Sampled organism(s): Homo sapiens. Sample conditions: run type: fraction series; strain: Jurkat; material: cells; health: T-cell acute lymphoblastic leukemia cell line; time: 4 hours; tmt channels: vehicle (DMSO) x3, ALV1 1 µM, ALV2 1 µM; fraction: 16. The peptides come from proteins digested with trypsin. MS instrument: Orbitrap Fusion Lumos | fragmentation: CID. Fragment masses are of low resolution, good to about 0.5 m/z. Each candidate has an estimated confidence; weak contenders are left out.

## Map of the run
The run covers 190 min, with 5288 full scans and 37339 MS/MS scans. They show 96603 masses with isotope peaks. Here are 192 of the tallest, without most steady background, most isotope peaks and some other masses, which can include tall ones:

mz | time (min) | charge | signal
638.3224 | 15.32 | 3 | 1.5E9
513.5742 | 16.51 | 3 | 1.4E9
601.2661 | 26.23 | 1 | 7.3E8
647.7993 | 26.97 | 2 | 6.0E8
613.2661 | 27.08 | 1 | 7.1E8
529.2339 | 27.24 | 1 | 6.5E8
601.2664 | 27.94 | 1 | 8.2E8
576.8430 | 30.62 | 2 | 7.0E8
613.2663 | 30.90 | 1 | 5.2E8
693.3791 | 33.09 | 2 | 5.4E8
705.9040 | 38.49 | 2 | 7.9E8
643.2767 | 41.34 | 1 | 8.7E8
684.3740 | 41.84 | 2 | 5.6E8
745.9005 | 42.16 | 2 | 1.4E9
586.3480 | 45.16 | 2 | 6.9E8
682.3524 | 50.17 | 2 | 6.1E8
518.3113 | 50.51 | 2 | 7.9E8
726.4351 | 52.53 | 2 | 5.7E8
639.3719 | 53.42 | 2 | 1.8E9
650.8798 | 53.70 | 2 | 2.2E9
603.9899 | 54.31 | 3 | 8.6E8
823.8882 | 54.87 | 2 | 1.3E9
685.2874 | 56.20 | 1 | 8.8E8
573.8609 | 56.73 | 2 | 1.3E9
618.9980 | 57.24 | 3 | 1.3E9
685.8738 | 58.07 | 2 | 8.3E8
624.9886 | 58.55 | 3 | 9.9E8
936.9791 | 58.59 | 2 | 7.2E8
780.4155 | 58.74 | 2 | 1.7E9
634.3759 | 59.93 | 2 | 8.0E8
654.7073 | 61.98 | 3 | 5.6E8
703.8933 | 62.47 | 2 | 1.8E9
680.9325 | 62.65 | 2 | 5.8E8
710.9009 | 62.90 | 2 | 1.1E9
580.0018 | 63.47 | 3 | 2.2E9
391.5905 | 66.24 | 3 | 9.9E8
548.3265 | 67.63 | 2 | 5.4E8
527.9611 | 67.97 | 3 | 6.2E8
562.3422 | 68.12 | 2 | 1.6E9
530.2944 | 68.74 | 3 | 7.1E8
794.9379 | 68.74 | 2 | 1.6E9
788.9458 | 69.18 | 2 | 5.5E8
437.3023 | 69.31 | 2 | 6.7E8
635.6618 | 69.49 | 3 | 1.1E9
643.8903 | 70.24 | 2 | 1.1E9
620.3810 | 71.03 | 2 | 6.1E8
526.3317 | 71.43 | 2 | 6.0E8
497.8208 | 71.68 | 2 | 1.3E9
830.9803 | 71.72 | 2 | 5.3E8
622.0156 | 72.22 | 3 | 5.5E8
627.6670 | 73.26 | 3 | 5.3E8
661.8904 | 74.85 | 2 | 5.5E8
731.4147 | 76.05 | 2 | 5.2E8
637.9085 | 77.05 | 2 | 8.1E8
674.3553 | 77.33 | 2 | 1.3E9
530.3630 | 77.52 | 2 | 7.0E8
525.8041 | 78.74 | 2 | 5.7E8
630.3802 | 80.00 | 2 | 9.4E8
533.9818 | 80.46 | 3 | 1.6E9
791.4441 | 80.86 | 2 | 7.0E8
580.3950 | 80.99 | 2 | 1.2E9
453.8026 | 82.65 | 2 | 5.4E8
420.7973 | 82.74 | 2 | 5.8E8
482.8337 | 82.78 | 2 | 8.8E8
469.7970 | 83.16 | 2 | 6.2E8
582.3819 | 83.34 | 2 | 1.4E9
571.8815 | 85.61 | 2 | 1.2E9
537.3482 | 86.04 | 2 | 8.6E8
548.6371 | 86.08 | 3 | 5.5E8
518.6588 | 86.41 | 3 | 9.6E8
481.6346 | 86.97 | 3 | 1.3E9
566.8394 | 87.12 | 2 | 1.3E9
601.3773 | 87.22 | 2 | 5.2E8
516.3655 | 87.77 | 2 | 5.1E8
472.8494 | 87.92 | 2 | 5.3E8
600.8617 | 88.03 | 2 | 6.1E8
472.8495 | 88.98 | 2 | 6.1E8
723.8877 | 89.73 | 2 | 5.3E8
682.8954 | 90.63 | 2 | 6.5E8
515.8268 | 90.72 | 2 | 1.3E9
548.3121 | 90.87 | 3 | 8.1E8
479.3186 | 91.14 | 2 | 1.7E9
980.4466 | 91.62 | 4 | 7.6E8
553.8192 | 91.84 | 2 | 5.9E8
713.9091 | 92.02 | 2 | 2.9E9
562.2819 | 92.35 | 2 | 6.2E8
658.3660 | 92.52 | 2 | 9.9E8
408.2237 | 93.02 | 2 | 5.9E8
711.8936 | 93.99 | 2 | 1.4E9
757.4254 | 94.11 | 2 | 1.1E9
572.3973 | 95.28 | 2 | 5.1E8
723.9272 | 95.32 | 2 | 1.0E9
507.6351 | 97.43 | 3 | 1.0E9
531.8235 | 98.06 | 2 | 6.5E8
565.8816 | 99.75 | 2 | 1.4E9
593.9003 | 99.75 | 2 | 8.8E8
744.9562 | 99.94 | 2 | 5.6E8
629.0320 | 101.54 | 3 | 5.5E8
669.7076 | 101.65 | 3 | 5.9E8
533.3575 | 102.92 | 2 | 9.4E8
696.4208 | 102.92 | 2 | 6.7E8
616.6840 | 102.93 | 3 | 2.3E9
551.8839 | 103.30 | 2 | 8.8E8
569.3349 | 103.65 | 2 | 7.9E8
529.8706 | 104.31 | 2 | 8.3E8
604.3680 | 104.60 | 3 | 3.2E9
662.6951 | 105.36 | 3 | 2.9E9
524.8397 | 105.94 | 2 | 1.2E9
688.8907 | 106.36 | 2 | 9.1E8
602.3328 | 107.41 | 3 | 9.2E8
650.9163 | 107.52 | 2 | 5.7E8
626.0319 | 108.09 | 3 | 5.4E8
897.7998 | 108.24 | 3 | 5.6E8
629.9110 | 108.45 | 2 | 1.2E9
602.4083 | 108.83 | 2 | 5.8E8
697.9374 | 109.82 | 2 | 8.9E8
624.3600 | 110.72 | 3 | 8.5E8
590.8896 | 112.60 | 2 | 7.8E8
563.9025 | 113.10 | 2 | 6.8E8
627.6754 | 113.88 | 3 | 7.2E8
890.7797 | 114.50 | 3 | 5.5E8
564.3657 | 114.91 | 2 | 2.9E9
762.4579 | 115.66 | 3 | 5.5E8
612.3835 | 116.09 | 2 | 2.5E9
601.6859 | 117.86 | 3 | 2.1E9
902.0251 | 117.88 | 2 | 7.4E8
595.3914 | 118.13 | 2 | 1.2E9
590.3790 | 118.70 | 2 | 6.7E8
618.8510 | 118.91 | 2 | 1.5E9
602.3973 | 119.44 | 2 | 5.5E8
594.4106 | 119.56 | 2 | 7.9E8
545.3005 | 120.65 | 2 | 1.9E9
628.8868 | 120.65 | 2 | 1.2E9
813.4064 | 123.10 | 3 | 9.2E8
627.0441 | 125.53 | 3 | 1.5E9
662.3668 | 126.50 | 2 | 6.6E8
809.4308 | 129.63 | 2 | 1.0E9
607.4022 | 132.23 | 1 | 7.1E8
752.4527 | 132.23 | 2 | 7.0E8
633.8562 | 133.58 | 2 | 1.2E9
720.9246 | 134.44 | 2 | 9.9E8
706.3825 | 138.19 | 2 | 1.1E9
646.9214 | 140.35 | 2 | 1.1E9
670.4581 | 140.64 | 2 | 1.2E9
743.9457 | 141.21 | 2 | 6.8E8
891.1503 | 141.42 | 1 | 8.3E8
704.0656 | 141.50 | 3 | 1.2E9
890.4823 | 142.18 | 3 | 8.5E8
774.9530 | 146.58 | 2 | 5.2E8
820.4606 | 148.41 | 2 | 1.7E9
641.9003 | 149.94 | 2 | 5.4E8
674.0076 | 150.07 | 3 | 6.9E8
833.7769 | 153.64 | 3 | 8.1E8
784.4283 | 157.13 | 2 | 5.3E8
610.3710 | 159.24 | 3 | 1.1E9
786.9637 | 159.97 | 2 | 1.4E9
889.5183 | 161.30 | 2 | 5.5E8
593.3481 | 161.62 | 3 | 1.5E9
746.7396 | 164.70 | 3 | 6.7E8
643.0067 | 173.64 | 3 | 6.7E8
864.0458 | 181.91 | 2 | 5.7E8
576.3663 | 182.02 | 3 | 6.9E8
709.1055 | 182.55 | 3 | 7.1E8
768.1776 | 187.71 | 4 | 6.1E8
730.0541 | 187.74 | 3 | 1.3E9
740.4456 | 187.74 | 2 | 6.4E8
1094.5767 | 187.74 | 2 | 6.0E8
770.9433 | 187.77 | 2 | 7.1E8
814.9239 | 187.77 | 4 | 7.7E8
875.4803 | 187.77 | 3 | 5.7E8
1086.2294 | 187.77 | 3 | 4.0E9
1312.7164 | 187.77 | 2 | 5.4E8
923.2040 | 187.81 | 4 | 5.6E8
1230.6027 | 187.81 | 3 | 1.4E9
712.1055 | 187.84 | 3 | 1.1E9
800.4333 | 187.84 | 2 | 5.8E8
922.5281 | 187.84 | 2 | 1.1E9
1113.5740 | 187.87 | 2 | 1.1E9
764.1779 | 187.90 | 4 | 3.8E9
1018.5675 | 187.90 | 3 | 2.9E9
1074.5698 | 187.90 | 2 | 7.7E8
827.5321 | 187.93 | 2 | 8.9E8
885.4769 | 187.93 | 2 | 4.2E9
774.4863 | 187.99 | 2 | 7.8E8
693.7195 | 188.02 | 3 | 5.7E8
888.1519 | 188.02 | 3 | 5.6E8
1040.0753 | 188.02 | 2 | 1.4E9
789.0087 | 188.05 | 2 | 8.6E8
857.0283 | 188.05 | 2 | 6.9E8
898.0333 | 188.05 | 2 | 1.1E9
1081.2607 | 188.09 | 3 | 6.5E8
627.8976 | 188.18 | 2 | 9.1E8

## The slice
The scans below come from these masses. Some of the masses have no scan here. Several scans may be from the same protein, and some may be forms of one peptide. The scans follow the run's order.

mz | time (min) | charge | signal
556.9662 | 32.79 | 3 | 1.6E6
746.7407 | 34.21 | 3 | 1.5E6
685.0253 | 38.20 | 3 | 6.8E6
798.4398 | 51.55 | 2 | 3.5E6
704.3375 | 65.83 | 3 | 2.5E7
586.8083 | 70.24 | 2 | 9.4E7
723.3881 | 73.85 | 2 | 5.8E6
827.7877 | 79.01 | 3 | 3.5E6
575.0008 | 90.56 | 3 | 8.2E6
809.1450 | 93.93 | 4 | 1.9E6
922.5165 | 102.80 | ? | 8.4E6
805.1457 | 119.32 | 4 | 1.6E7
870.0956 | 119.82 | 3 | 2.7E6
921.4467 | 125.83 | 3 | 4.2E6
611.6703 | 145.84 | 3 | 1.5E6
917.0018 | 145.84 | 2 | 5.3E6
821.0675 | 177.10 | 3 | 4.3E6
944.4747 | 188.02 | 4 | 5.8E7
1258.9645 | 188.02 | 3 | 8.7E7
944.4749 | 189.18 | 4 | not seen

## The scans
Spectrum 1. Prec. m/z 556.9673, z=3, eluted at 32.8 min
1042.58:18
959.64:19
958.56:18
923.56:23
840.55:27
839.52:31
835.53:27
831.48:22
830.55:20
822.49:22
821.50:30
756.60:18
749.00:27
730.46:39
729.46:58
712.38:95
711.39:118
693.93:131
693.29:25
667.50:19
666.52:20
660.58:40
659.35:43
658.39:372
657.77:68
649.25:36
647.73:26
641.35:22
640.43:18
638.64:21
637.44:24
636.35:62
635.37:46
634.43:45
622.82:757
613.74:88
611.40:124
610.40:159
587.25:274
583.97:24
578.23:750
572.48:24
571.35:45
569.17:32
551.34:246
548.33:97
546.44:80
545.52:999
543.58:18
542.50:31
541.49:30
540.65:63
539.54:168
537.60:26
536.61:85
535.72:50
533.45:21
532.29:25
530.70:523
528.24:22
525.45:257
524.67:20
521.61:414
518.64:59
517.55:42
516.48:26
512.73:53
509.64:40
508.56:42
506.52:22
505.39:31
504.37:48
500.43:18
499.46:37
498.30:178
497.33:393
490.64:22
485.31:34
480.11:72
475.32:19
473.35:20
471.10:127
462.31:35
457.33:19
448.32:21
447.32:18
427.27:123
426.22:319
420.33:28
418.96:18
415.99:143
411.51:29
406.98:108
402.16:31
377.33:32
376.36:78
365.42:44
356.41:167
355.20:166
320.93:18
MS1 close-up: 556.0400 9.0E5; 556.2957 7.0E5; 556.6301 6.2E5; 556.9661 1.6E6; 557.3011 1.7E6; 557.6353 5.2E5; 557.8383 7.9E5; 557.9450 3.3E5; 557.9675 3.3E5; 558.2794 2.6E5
Assignments: y3 355.20; y7(2+) 356.41; b7-H2O(2+) 406.98; b7(2+) 415.99; y8(2+) 420.33; y4 426.22; y4+i 427.27; y9(2+) or b8-H2O(2+) 471.10; y5 497.33; y5+i 498.30; b9-H2O(2+) 521.61; b9(2+) 530.70; parent-H2O(3+) 551.34; b4 571.35; b10(2+) 587.25; y6 610.40; b11(2+) 622.82; b5-NH3 641.35; b5 658.39; b5+i 659.35; y7 711.39; b6 729.46; y8 839.52; b8 958.56
Assignment: [+229.1629]-QAAASATQTIAAAQH
Confidence in the match: confident
Protein: Talin-1 (TLN1, Q9Y490)

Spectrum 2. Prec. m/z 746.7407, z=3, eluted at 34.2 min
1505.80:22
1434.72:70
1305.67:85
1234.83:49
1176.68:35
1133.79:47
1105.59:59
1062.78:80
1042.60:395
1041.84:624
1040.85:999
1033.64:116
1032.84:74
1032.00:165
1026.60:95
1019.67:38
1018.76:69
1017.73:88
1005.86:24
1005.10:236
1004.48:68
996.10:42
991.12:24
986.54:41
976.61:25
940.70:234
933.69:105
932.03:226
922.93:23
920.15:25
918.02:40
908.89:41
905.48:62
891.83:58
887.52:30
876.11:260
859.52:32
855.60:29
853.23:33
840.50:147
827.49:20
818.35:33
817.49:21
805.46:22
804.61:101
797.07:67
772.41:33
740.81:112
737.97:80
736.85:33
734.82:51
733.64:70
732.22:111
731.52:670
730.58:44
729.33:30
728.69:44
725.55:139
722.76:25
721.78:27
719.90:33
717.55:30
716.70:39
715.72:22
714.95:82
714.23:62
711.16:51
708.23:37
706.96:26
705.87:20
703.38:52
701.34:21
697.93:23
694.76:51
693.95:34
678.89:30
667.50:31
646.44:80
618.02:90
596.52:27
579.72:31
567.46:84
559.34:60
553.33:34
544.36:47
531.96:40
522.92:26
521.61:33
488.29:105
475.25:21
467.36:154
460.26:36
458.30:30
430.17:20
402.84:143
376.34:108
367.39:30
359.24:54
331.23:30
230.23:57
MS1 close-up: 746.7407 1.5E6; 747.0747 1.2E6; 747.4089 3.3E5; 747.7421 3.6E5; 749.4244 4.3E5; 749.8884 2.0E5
Assignments: a1 331.23; b1 359.24; y1 376.34; y3(2+) 402.84; y4(2+) 467.36; b2 488.29; b9(2+) 553.33; b3 559.34; y6(2+) 567.46; y7(2+) 618.02; b4 646.44; y8(2+) 667.50; b5 703.38; y9(2+) 711.16; y2 733.64; parent-H2O(3+) 740.81; y11(2+) 797.07; y3 804.61; y3+i 805.46; b6 818.35; y12(2+) 840.50; y13(2+) 876.11; b7 905.48; y4 933.69; y14(2+) 940.70; b8-H2O 986.54; b8 1004.48; y5 1062.78; b9 1105.59; y6 1133.79; b10 1176.68; y7 1234.83; b11 1305.67; b12 1434.72; b13 1505.80
Assignment: [+229.1629]-EEASGS[+27.9949]SVTAEEAK[+229.1629]K[+229.1629]
Confidence in the match: leaning
Lower-ranked matches: [+229.1629]-EEASGSS[+27.9949]VTAEEAK[+229.1629]K[+229.1629], doubtful
The fragments leave the site open.
Protein: X-ray repair cross-complementing protein 5 (XRCC5, P13010)

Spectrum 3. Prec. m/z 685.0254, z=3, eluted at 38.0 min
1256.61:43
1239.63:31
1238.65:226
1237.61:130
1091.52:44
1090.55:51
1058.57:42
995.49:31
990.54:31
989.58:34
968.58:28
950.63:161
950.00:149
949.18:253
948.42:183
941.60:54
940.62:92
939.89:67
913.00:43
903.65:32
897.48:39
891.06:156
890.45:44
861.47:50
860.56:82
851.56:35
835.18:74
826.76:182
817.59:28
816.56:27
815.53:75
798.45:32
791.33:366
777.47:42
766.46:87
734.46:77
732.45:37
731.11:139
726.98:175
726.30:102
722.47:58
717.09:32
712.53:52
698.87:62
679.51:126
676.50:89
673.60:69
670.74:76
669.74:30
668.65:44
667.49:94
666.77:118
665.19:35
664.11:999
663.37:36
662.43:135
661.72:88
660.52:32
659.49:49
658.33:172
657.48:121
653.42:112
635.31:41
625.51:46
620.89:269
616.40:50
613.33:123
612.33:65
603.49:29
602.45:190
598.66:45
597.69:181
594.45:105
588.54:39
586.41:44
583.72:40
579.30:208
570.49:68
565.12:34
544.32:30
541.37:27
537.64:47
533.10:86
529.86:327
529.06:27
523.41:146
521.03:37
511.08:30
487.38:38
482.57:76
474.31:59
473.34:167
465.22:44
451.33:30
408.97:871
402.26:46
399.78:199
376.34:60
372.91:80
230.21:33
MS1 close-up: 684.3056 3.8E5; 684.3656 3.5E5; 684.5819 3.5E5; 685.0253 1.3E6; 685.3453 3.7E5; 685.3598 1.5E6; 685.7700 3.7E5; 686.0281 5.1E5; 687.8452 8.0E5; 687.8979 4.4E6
Assignments: y3 402.26; b3(2+) 408.97; y4 473.34; y4+i 474.31; b5(2+) 533.10; b6(2+) 597.69; y5 602.45; y5+i 603.49; b7(2+) 661.72; a2 673.60; b8(2+) 726.30; b9(2+) 791.33; b10(2+) 826.76; y7 860.56; y7+i 861.47; b11(2+) 890.45; y8 989.58; y9 1090.55; y9+i 1091.52; y10 1237.61
Assignment: [+229.1629]-K[+229.1629]NDFTEEEEAQVR
Confidence in the match: confident
Protein: S-phase kinase-associated protein 1 (SKP1, P63208)

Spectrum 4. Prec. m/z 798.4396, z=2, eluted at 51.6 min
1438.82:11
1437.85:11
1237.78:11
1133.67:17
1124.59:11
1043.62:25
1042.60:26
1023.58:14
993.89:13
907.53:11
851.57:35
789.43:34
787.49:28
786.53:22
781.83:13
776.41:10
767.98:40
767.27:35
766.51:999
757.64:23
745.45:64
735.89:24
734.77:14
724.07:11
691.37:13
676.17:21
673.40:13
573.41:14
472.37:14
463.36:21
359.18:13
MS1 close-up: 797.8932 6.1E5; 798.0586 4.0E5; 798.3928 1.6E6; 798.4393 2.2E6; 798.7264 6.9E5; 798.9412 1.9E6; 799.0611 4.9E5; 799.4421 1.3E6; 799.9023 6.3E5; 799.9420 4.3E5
Assignments: y2 463.36; b2 472.37; b3 573.41; b5 745.45; parent-H2O(2+) 789.43; y5 851.57; b8 1133.67
Assignment: [+229.1629]-ELTGDM[+15.9949]QLSK[+229.1629]
Confidence in the match: fairly confident
Protein: Activating signal cointegrator 1 complex subunit 3 (ASCC3, Q8N3C0)

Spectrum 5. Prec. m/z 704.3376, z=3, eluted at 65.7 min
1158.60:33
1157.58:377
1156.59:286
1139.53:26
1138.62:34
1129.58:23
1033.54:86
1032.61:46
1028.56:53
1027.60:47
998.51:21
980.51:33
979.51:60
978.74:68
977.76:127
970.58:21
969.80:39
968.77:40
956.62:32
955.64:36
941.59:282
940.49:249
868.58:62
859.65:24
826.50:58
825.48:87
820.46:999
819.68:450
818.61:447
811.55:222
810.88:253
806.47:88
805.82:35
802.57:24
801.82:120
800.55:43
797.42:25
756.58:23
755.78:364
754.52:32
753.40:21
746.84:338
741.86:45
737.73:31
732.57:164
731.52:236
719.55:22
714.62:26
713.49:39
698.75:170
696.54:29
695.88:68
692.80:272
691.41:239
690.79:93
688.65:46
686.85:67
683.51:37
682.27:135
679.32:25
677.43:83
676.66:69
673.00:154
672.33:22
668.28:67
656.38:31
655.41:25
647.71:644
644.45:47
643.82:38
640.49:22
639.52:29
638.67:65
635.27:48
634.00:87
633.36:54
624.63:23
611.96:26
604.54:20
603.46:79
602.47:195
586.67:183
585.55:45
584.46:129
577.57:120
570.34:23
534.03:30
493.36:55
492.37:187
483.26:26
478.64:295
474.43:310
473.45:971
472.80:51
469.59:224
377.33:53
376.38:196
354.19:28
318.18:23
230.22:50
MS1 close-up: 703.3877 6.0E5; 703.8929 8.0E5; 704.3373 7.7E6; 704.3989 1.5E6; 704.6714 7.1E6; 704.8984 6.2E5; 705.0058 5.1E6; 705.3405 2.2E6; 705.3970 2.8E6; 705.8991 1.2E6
Assignments: y1 376.38; y2 473.45; y2+i 474.43; y6(2+) 478.64; b2 492.37; b2+i 493.36; y8-H2O(2+) 577.57; y3-H2O 584.46; y3-H2O+i 585.55; y8(2+) 586.67; y3 602.47; y3+i 603.46; b9(2+) 647.71; b10(2+) 690.79; b4 696.54; parent-H2O(3+) 698.75; y4-H2O 713.49; y4 731.52; b11(2+) 755.78; y5-H2O 800.55; y5 818.61; b12(2+) 819.68; b5 825.48; b5+i 826.50; b6 940.49; y6 955.64; b7 1027.60; b8-H2O 1138.62; b8-H2O+i 1139.53; b8 1156.59
Assignment: [+229.1629]-FDFGEDSEHSEEPK[+229.1629]
Confidence in the match: confident
Protein: SR-related and CTD-associated factor 8 (SCAF8, Q9UPN6)

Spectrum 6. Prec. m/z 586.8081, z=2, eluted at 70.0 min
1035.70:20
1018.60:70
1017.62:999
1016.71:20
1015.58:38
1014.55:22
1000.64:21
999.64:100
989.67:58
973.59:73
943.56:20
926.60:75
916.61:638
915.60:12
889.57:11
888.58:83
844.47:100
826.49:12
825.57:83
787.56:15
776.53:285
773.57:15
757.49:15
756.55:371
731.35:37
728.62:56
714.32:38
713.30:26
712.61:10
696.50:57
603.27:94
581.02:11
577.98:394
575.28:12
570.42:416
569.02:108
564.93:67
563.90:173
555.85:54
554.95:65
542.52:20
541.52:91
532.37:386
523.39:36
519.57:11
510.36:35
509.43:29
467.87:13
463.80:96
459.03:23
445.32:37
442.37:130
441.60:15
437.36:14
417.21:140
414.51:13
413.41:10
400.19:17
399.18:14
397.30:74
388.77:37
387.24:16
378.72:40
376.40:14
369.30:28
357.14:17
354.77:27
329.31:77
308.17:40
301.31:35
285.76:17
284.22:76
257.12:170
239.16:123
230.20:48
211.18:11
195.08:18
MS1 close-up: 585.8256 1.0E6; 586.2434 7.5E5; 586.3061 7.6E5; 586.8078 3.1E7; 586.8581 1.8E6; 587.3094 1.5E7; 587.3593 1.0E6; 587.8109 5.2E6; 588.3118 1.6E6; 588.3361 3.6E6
Assignments: y2-H2O 239.16; y2 257.12; a1 301.31; b1 329.31; y3 417.21; b2 442.37; b3 570.42; parent-H2O(2+) 577.98; y4 603.27; y5-H2O 713.30; y5-NH3 714.32; y5 731.35; b4 756.55; b4+i 757.49; y6 844.47; a5 888.58; b5 916.61; a6 989.67; b6-H2O 999.64; b6 1017.62; b6+i 1018.60
Assignment: [+229.1629]-VIQWC[+57.0215]TH
Confidence in the match: confident
Protein: S-phase kinase-associated protein 1 (SKP1, P63208)

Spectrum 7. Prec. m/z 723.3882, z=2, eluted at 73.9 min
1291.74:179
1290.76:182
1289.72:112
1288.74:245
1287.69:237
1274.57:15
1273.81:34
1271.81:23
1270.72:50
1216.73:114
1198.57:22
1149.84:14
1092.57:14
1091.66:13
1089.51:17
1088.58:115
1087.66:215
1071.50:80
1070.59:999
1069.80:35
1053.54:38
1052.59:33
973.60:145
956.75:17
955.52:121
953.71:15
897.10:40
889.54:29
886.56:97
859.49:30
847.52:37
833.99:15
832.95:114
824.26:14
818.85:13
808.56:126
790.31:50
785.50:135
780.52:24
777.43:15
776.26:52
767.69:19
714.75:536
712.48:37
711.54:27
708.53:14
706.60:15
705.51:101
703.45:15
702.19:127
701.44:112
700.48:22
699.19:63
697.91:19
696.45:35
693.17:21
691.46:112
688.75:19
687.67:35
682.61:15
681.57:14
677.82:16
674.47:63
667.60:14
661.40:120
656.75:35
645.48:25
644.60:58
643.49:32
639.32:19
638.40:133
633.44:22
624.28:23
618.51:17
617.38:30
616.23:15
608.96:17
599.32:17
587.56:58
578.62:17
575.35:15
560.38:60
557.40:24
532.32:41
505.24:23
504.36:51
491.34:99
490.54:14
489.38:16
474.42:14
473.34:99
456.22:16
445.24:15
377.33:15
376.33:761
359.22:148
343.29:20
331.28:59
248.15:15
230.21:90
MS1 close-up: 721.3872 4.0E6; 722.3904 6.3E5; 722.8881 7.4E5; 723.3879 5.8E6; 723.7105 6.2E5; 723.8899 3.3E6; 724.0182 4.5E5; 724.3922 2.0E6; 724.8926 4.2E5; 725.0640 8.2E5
Assignments: a1 331.28; b1 359.22; y1 376.33; y1+i 377.33; b2 473.34; y2 491.34; a3 532.32; b3 560.38; a4 633.44; y3 638.40; y3+i 639.32; b4-H2O 643.49; b4 661.40; parent-H2O(2+) 714.75; a5 780.52; y4 785.50; b5 808.56; y5 886.56; b6 955.52; y6 973.60; b7-H2O 1052.59; b7-NH3 1053.54; b7 1070.59; b7+i 1071.50; y7 1087.66; y7+i 1088.58
Assignment: [+229.1629]-ENSTFFDK[+229.1629]
Confidence in the match: confident
Protein: Box C/D snoRNA protein 1 (ZNHIT6, Q9NWK9)

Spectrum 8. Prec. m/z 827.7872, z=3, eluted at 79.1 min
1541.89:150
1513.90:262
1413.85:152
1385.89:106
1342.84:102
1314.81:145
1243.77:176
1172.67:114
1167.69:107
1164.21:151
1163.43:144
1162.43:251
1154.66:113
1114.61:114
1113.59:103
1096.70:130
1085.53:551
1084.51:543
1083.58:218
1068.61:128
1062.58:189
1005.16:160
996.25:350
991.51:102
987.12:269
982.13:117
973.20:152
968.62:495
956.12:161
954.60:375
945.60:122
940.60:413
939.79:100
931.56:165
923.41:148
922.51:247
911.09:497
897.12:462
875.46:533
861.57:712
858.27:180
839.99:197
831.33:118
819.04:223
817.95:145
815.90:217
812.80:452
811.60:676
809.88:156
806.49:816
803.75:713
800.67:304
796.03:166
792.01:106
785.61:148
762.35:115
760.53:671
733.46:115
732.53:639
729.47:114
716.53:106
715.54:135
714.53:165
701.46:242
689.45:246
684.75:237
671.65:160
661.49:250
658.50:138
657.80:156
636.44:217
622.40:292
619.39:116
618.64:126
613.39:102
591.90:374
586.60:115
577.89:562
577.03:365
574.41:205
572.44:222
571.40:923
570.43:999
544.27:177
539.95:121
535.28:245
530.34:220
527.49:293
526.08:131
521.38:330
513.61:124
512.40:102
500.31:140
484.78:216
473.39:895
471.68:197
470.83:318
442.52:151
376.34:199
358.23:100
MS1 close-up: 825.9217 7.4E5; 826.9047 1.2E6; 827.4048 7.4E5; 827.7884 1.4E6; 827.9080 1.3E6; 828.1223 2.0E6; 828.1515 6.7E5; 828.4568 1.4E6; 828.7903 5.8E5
Assignments: no assignments
Assignment: no peptide assigned

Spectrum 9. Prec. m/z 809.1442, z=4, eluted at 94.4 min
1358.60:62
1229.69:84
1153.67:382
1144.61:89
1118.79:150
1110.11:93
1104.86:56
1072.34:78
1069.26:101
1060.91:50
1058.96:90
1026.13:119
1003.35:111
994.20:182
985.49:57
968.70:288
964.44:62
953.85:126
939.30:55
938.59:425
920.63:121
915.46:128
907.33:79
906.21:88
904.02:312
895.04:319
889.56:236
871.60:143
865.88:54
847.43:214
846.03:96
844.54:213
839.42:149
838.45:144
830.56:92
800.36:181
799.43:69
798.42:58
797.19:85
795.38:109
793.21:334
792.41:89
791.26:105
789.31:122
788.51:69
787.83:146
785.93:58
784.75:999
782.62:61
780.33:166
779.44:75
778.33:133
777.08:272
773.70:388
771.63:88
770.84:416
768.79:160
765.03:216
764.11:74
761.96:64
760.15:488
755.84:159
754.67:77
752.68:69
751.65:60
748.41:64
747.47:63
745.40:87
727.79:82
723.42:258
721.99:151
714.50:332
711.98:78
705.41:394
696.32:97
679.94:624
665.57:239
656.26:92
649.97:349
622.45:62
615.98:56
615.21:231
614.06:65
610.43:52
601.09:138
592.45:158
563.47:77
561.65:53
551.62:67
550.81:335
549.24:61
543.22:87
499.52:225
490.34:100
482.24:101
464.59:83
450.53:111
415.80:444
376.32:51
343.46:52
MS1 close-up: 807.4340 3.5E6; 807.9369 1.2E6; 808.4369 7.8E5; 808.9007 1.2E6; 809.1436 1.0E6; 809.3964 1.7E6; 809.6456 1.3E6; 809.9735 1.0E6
Assignments: y1 376.32; y3(2+) 415.80; y4-H3PO4(2+) 450.53; b2 482.24; y4(2+) 499.52; b8(2+) 550.81; y6(2+) 592.45; b9(2+) 615.21; y7(2+) 649.97; y8-H3PO4(2+) 665.57; b10(2+) 679.94; y8(2+) or b11-H2O(2+) 714.50; b11(2+) 723.42; b12-H2O(2+) 765.03; y9(2+) 770.84; b12(2+) 773.70; parent-H3PO4(4+) 784.75; b5 799.43; y3 830.56; b13-H2O(2+) 838.45; y11-H3PO4(2+) 846.03; b13(2+) 847.43; y12-H3PO4(2+) 889.56; y11(2+) 895.04; b14(2+) 904.02; y12(2+) 938.59; b15(2+) 968.70; b7 985.49; y13(2+) 1003.35; b16(2+) 1026.13; y16-H3PO4(2+) 1104.86; b18-H2O(2+) 1110.11; y16(2+) or b19-H3PO4(2+) 1153.67; b9 1229.69; b10 1358.60
Assignment: [+229.1629]-DHFGLEGDEESTM[+15.9949]LEDSVS[+79.9663]PK[+229.1629]K[+229.1629]
Confidence in the match: confident
Protein: Talin-1 (TLN1, Q9Y490)

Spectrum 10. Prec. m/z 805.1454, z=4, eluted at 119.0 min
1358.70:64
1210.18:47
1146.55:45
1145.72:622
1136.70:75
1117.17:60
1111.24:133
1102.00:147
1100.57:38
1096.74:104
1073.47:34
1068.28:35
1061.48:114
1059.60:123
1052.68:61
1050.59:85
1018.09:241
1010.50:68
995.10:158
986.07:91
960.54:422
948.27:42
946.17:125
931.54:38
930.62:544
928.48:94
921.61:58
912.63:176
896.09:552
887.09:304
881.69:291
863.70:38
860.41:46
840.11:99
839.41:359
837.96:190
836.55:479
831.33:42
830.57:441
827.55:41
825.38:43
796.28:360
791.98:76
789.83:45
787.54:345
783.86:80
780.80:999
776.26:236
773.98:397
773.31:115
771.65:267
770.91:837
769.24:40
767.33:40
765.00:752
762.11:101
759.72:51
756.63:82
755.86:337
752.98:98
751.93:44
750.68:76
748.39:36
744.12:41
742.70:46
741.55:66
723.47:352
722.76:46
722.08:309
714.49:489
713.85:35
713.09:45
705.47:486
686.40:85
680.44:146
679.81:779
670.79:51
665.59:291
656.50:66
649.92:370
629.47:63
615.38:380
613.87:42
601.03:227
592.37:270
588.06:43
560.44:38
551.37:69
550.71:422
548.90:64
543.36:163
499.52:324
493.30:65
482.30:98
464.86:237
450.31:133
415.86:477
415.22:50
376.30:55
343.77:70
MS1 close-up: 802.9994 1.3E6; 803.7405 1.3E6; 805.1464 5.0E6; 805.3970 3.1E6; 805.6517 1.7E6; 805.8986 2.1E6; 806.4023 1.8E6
Compared with scan 9, this peptide measures about 16.00 Da lighter. Recurring here: scan 9's b12(2+), y1, y3, y3(2+), y4(2+), y6(2+), y7(2+) and y9(2+). Shifted by that mass, divided by the ion's charge: scan 9's b13(2+) to 839.41, b14(2+) to 896.09, b15(2+) to 960.54, b16(2+) to 1018.09, y11(2+) to 887.09.
Assignments: b4(2+) 343.77; y1 376.30; y3(2+) 415.86; y4-H3PO4(2+) 450.31; b6(2+) 464.86; b2 482.30; b7(2+) 493.30; y4(2+) 499.52; y6-H3PO4(2+) 543.36; b8(2+) 550.71; y6(2+) 592.37; y7-H3PO4(2+) 601.03; b9(2+) 615.38; b3 629.47; y7(2+) 649.92; y8-H3PO4(2+) 665.59; b10(2+) 679.81; b4 686.40; y8(2+) or b11-H2O(2+) 714.49; y9-H3PO4(2+) 722.08; b11(2+) 723.47; b12-H2O(2+) 765.00; y9(2+) 770.91; b12(2+) 773.98; parent-H3PO4(4+) 780.80; y3 830.57; y10(2+) 836.55; y11-H3PO4(2+) 837.96; b13(2+) 839.41; y12-H3PO4(2+) 881.69; y11(2+) 887.09; b14(2+) 896.09; b6 928.48; y12(2+) 930.62; y13-H3PO4(2+) 946.17; b15(2+) 960.54; y13-H2O(2+) 986.07; y13(2+) 995.10; y14-H3PO4(2+) 1010.50; b16(2+) 1018.09; y14-H2O(2+) 1050.59; y14(2+) 1059.60; b17(2+) 1061.48; y15-H3PO4(2+) 1068.28; y5 1096.74; b8 1100.57; b18-H2O(2+) 1102.00; b18(2+) 1111.24; y15(2+) 1117.17; y16(2+) or b19-H3PO4(2+) 1145.72; y17(2+) 1210.18; b10 1358.70
Assignment: [+229.1629]-DHFGLEGDEESTMLEDSVS[+79.9663]PK[+229.1629]K[+229.1629]
Confidence in the match: confident
Protein: Talin-1 (TLN1, Q9Y490)

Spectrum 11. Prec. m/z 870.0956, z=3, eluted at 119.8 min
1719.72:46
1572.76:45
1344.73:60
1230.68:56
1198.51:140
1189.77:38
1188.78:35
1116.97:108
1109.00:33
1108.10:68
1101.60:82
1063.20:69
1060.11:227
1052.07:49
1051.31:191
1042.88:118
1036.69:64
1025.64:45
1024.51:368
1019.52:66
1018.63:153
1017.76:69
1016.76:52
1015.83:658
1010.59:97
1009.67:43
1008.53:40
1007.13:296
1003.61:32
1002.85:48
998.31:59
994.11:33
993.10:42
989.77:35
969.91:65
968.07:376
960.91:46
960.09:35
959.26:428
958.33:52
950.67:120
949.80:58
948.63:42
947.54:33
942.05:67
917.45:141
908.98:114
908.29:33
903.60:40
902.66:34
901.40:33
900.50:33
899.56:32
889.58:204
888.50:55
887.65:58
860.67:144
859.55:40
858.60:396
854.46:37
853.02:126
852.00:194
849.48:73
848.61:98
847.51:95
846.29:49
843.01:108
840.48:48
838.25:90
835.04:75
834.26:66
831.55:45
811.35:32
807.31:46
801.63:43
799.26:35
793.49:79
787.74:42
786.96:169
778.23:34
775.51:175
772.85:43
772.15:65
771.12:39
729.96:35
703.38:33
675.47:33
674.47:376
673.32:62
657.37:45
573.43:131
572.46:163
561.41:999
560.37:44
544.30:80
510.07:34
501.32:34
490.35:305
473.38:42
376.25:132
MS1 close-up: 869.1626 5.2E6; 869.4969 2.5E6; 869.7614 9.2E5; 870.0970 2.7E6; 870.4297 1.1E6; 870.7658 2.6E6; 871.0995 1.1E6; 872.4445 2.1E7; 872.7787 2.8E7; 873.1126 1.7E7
Assignments: y1 376.25; y2 490.35; y3 561.41; y4 674.47; y4+i 675.47; b12(2+) 729.96; y5 775.51; b13(2+) 786.96; b7 807.31; b14(2+) 860.67; y6 889.58; b15(2+) 917.45; b16(2+) 968.07; y15-H2O(2+) 1010.59; b17-H2O(2+) or b17-NH3(2+) 1015.83; y7-H2O 1018.63; b17(2+) 1024.51; y7 1036.69; b18(2+) 1060.11; b9 1101.60; b19(2+) 1116.97; y18(2+) 1198.51; b10 1230.68; b11 1344.73; b13 1572.76; b14 1719.72
Assignment: NVNNEVHFFENNNFNTIANK[+229.1629]
Confidence in the match: confident
Protein: Eukaryotic translation initiation factor 2A (EIF2A, Q9BY44)

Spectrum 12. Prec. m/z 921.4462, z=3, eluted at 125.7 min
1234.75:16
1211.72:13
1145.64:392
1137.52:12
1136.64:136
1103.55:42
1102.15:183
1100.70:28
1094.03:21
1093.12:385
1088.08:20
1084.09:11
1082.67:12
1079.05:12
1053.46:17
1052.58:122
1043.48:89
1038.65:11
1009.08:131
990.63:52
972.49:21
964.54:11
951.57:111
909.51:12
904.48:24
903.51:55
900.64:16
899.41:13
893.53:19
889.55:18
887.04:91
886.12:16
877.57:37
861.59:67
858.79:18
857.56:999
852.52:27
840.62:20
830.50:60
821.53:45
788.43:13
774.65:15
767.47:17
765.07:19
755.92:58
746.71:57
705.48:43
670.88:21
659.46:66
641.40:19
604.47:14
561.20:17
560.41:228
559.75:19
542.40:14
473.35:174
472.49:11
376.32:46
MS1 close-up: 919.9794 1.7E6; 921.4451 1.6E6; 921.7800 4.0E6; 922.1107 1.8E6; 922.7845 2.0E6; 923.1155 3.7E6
Assignments: y1 376.32; y2 473.35; y3 560.41; y4 659.46; b10(2+) 670.88; b11-H2O(2+) 705.48; b12-H2O(2+) 755.92; b13-H2O(2+) 821.53; b13(2+) 830.50; y6 861.59; b14(2+) 887.04; b15(2+) 951.57; y7-H2O 972.49; y7 990.63; b16(2+) 1009.08; b17-H2O(2+) 1043.48; b17(2+) 1052.58; b18-H2O(2+) 1093.12; b18(2+) 1102.15; y8 1103.55; b19-H2O(2+) 1136.64; b19(2+) 1145.64
Assignment: [+229.1629]-DHFGLEGD[-18.0106]EESTMLEDSVSPK[+229.1629]
Confidence in the match: doubtful
Lower-ranked matches: [+229.1629]-D[-18.0106]HFGLEGDEESTMLEDSVSPK[+229.1629], doubtful; [+229.1629]-DHFGLEGDEE[-18.0106]STMLEDSVSPK[+229.1629], doubtful; [+229.1629]-DHFGLEGDE[-18.0106]ESTMLEDSVSPK[+229.1629], doubtful
The fragments leave the site open.
Protein: Talin-1 (TLN1, Q9Y490), if the peptide is right

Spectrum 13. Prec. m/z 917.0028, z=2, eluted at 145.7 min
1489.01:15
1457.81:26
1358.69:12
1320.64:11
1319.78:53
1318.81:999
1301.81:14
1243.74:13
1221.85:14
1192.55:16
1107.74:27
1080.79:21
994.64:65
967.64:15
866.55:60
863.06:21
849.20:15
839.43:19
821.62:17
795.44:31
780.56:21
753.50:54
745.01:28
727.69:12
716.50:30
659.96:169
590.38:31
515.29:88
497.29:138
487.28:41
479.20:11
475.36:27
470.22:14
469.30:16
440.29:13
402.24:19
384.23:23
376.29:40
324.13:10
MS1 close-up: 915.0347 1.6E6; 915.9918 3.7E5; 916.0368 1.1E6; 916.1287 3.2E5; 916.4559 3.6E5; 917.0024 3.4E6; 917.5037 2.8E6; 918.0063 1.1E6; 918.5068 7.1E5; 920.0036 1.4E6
Assignments: y1 376.29; b5-H2O 384.23; b5 402.24; y2 475.36; a6 487.28; b6-H2O 497.29; b6 515.29; y3 590.38; y9(2+) 659.96; y10(2+) 716.50; y11(2+) 745.01; y4 753.50; y12(2+) 780.56; b9 839.43; y5 866.55; b10 967.64; y6 994.64; b11 1080.79; y7 1107.74; b12 1243.74; y9 1318.81; y9+i 1319.78; b13 1358.69; b14 1457.81
Assignment: DGTAGIPNLQLYDVK[+229.1629]
Confidence in the match: confident
Protein: Eukaryotic translation initiation factor 2A (EIF2A, Q9BY44)

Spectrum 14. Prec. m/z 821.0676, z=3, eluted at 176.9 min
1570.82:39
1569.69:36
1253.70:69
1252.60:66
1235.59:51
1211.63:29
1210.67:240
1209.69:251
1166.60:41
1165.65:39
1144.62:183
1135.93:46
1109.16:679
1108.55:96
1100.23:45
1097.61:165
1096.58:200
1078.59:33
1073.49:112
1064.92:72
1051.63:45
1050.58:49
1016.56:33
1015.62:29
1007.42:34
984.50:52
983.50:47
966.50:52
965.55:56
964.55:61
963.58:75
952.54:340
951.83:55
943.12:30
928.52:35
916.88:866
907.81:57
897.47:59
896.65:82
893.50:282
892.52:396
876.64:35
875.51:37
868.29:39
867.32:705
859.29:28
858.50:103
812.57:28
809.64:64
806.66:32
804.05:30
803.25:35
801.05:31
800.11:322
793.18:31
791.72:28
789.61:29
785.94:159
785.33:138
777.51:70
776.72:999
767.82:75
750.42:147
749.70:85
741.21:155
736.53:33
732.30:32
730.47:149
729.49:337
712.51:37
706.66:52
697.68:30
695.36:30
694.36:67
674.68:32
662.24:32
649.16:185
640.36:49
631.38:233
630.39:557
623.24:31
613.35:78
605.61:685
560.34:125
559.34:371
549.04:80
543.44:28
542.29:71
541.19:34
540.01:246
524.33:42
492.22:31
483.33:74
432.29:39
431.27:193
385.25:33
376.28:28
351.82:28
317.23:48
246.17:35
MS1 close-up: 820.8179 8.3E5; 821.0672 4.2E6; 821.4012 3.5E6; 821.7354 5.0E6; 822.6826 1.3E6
Assignments: y2 246.17; y3 317.23; y4 431.27; y4+i 432.29; y5-NH3 542.29; y5-NH3+i 543.44; b8(2+) 549.04; y5 559.34; y5+i 560.34; b9(2+) 605.61; y6-NH3 613.35; y6 630.39; y6+i 631.38; b10(2+) 649.16; y7 729.49; y7+i 730.47; b12(2+) 749.70; b13-H2O(2+) 776.72; b13(2+) 785.33; b14(2+) 867.32; y8-NH3 875.51; y8 892.52; y8+i 893.50; b6 896.65; b6+i 897.47; b15(2+) 916.88; y9 963.58; b7 983.50; y10 1050.58; b18(2+) 1073.49; b8-H2O 1078.59; b8 1096.58; b8+i 1097.61; b19(2+) 1108.55; y11 1165.65; b9 1209.69; b9+i 1210.67; y12-NH3 1235.59; y12 1252.60; b13 1569.69; b13+i 1570.82
Assignment: [+229.1629]-GEMDSFSLISDSAYVAQNAAR
Confidence in the match: confident
Protein: Activating signal cointegrator 1 complex subunit 3 (ASCC3, Q8N3C0)

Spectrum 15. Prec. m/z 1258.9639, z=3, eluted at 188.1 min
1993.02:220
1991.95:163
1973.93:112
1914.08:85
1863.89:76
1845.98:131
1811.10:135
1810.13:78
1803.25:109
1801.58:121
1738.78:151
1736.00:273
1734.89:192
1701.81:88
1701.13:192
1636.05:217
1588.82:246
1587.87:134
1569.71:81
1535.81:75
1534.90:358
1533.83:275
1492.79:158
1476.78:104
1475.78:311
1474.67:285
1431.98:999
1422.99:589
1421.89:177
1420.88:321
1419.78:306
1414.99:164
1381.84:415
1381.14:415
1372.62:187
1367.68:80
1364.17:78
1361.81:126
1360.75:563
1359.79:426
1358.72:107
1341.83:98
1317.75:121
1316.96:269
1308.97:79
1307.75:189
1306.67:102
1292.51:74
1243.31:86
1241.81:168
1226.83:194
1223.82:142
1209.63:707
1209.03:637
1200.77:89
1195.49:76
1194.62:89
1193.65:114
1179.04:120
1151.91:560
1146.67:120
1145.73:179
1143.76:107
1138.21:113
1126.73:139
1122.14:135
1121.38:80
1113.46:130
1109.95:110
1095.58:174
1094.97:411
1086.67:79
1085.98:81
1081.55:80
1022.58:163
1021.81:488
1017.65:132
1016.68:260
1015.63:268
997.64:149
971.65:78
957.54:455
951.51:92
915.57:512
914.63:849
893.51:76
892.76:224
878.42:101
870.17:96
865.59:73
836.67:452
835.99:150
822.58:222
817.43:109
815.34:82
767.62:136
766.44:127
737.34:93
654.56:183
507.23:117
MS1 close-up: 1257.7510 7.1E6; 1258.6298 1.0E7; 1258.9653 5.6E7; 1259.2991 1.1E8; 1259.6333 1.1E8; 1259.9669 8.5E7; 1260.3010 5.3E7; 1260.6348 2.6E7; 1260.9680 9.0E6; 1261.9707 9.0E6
Assignments: y2 or a3 507.23; y3 654.56; y4 817.43; b13(2+) 835.99; b14(2+) 892.76; y5 914.63; y5+i 915.57; b7 951.51; y6-H2O 997.64; y6 1015.63; b17(2+) 1094.97; b9 1193.65; b9+i 1194.62; b19(2+) 1209.03; b10 1306.67; y9 1359.79; b22(2+) 1381.14; b11 1419.78; b11+i 1420.88; y10 1474.67; y10+i 1475.78; b12 1533.83; y11 1587.87; y12 1734.89; y13-NH3 1845.98; y14 1991.95; y14+i 1993.02
Assignment: [+229.1629]-ASFEEASNQLINHIEQFLDTNETPYFMK[+229.1629]
Confidence in the match: confident
Protein: X-ray repair cross-complementing protein 5 (XRCC5, P13010)

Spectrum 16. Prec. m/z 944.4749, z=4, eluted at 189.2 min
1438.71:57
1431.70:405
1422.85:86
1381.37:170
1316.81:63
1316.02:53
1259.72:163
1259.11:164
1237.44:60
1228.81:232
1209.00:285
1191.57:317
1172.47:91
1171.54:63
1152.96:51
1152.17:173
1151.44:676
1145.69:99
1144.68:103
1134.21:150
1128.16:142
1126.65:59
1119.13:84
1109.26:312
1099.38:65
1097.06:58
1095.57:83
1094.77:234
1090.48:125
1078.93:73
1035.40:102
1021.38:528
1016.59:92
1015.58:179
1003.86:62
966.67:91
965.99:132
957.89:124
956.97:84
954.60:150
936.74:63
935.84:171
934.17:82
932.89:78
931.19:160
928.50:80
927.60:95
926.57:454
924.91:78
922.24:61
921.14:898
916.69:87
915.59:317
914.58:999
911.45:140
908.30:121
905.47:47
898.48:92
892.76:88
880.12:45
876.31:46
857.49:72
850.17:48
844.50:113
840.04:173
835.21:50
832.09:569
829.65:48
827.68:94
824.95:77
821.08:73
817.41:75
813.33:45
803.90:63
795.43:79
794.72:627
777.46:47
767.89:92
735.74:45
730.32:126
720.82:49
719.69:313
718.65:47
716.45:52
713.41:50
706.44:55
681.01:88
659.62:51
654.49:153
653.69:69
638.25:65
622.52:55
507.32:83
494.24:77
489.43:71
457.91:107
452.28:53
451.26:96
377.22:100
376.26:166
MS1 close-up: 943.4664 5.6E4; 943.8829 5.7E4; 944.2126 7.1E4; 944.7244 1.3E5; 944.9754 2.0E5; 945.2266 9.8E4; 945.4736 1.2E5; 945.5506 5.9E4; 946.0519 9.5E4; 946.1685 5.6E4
Same neutral mass as scan 15, at another charge. The peaks in common include scan 15's b14(2+), b17(2+), b19(2+), y3, y5 and y6.
Assignments: y1 376.26; y5(2+) 457.91; y2-H2O 489.43; y2 507.32; y3 654.49; y11(2+) 794.72; b14(2+) 892.76; y5 914.58; y5+i 915.59; b15(2+) 956.97; y6 1015.58; y6+i 1016.59; b16(2+) 1021.38; b17(2+) 1094.77; y7-H2O 1126.65; y7 1144.68; b18(2+) 1151.44; b19(2+) 1209.00; b20(2+) 1259.11
Assignment: [+229.1629]-ASFEEASNQLINHIEQFLDTNETPYFMK[+229.1629]
Confidence in the match: confident
Protein: X-ray repair cross-complementing protein 5 (XRCC5, P13010)

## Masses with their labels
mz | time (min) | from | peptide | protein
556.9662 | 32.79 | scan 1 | [+229.1629]-QAAASATQTIAAAQH | TLN1
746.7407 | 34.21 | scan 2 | [+229.1629]-EEASGS[+27.9949]SVTAEEAK[+229.1629]K[+229.1629] (site uncertain) | XRCC5
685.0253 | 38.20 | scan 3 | [+229.1629]-K[+229.1629]NDFTEEEEAQVR | SKP1
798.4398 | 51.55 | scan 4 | [+229.1629]-ELTGDM[+15.9949]QLSK[+229.1629] | ASCC3
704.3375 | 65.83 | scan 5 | [+229.1629]-FDFGEDSEHSEEPK[+229.1629] | SCAF8
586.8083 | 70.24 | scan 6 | [+229.1629]-VIQWC[+57.0215]TH | SKP1
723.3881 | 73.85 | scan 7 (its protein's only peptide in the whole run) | [+229.1629]-ENSTFFDK[+229.1629] | ZNHIT6 (rests on one peptide)
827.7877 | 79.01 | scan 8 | no label | -
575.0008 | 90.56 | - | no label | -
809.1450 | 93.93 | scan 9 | [+229.1629]-DHFGLEGDEESTM[+15.9949]LEDSVS[+79.9663]PK[+229.1629]K[+229.1629] | TLN1
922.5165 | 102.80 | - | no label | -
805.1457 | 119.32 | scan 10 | [+229.1629]-DHFGLEGDEESTMLEDSVS[+79.9663]PK[+229.1629]K[+229.1629] | TLN1
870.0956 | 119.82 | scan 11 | NVNNEVHFFENNNFNTIANK[+229.1629] | EIF2A
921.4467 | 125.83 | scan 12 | [+229.1629]-DHFGLEGD[-18.0106]EESTMLEDSVSPK[+229.1629] (only a guess) | TLN1, if the peptide is right
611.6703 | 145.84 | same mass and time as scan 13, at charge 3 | DGTAGIPNLQLYDVK[+229.1629] | EIF2A
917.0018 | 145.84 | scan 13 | DGTAGIPNLQLYDVK[+229.1629] | EIF2A
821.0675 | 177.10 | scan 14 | [+229.1629]-GEMDSFSLISDSAYVAQNAAR | ASCC3
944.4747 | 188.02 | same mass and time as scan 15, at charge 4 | [+229.1629]-ASFEEASNQLINHIEQFLDTNETPYFMK[+229.1629] | XRCC5
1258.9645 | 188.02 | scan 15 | [+229.1629]-ASFEEASNQLINHIEQFLDTNETPYFMK[+229.1629] | XRCC5
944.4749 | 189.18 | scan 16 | [+229.1629]-ASFEEASNQLINHIEQFLDTNETPYFMK[+229.1629] | XRCC5

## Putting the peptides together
- Scans 1, 9 and 10: 2 peptides of Talin-1 (TLN1, Q9Y490). These scans cover residues 407-428 and 923-937 of its 2541 residues. Scan 12 may belong here too.
- Scans 2, 15 and 16: 2 peptides of X-ray repair cross-complementing protein 5 (XRCC5, P13010). These scans cover residues 607-634 and 689-703 of its 732 residues.
- Scans 3 and 6: 2 peptides of S-phase kinase-associated protein 1 (SKP1, P63208). These scans cover residues 58-64 and 142-154 of its 163 residues.
- Scans 4 and 14: 2 peptides of Activating signal cointegrator 1 complex subunit 3 (ASCC3, Q8N3C0). These scans cover residues 563-572 and 1068-1088 of its 2202 residues.
- Scans 11 and 13: 2 peptides of Eukaryotic translation initiation factor 2A (EIF2A, Q9BY44). These scans cover residues 101-115 and 145-164 of its 585 residues.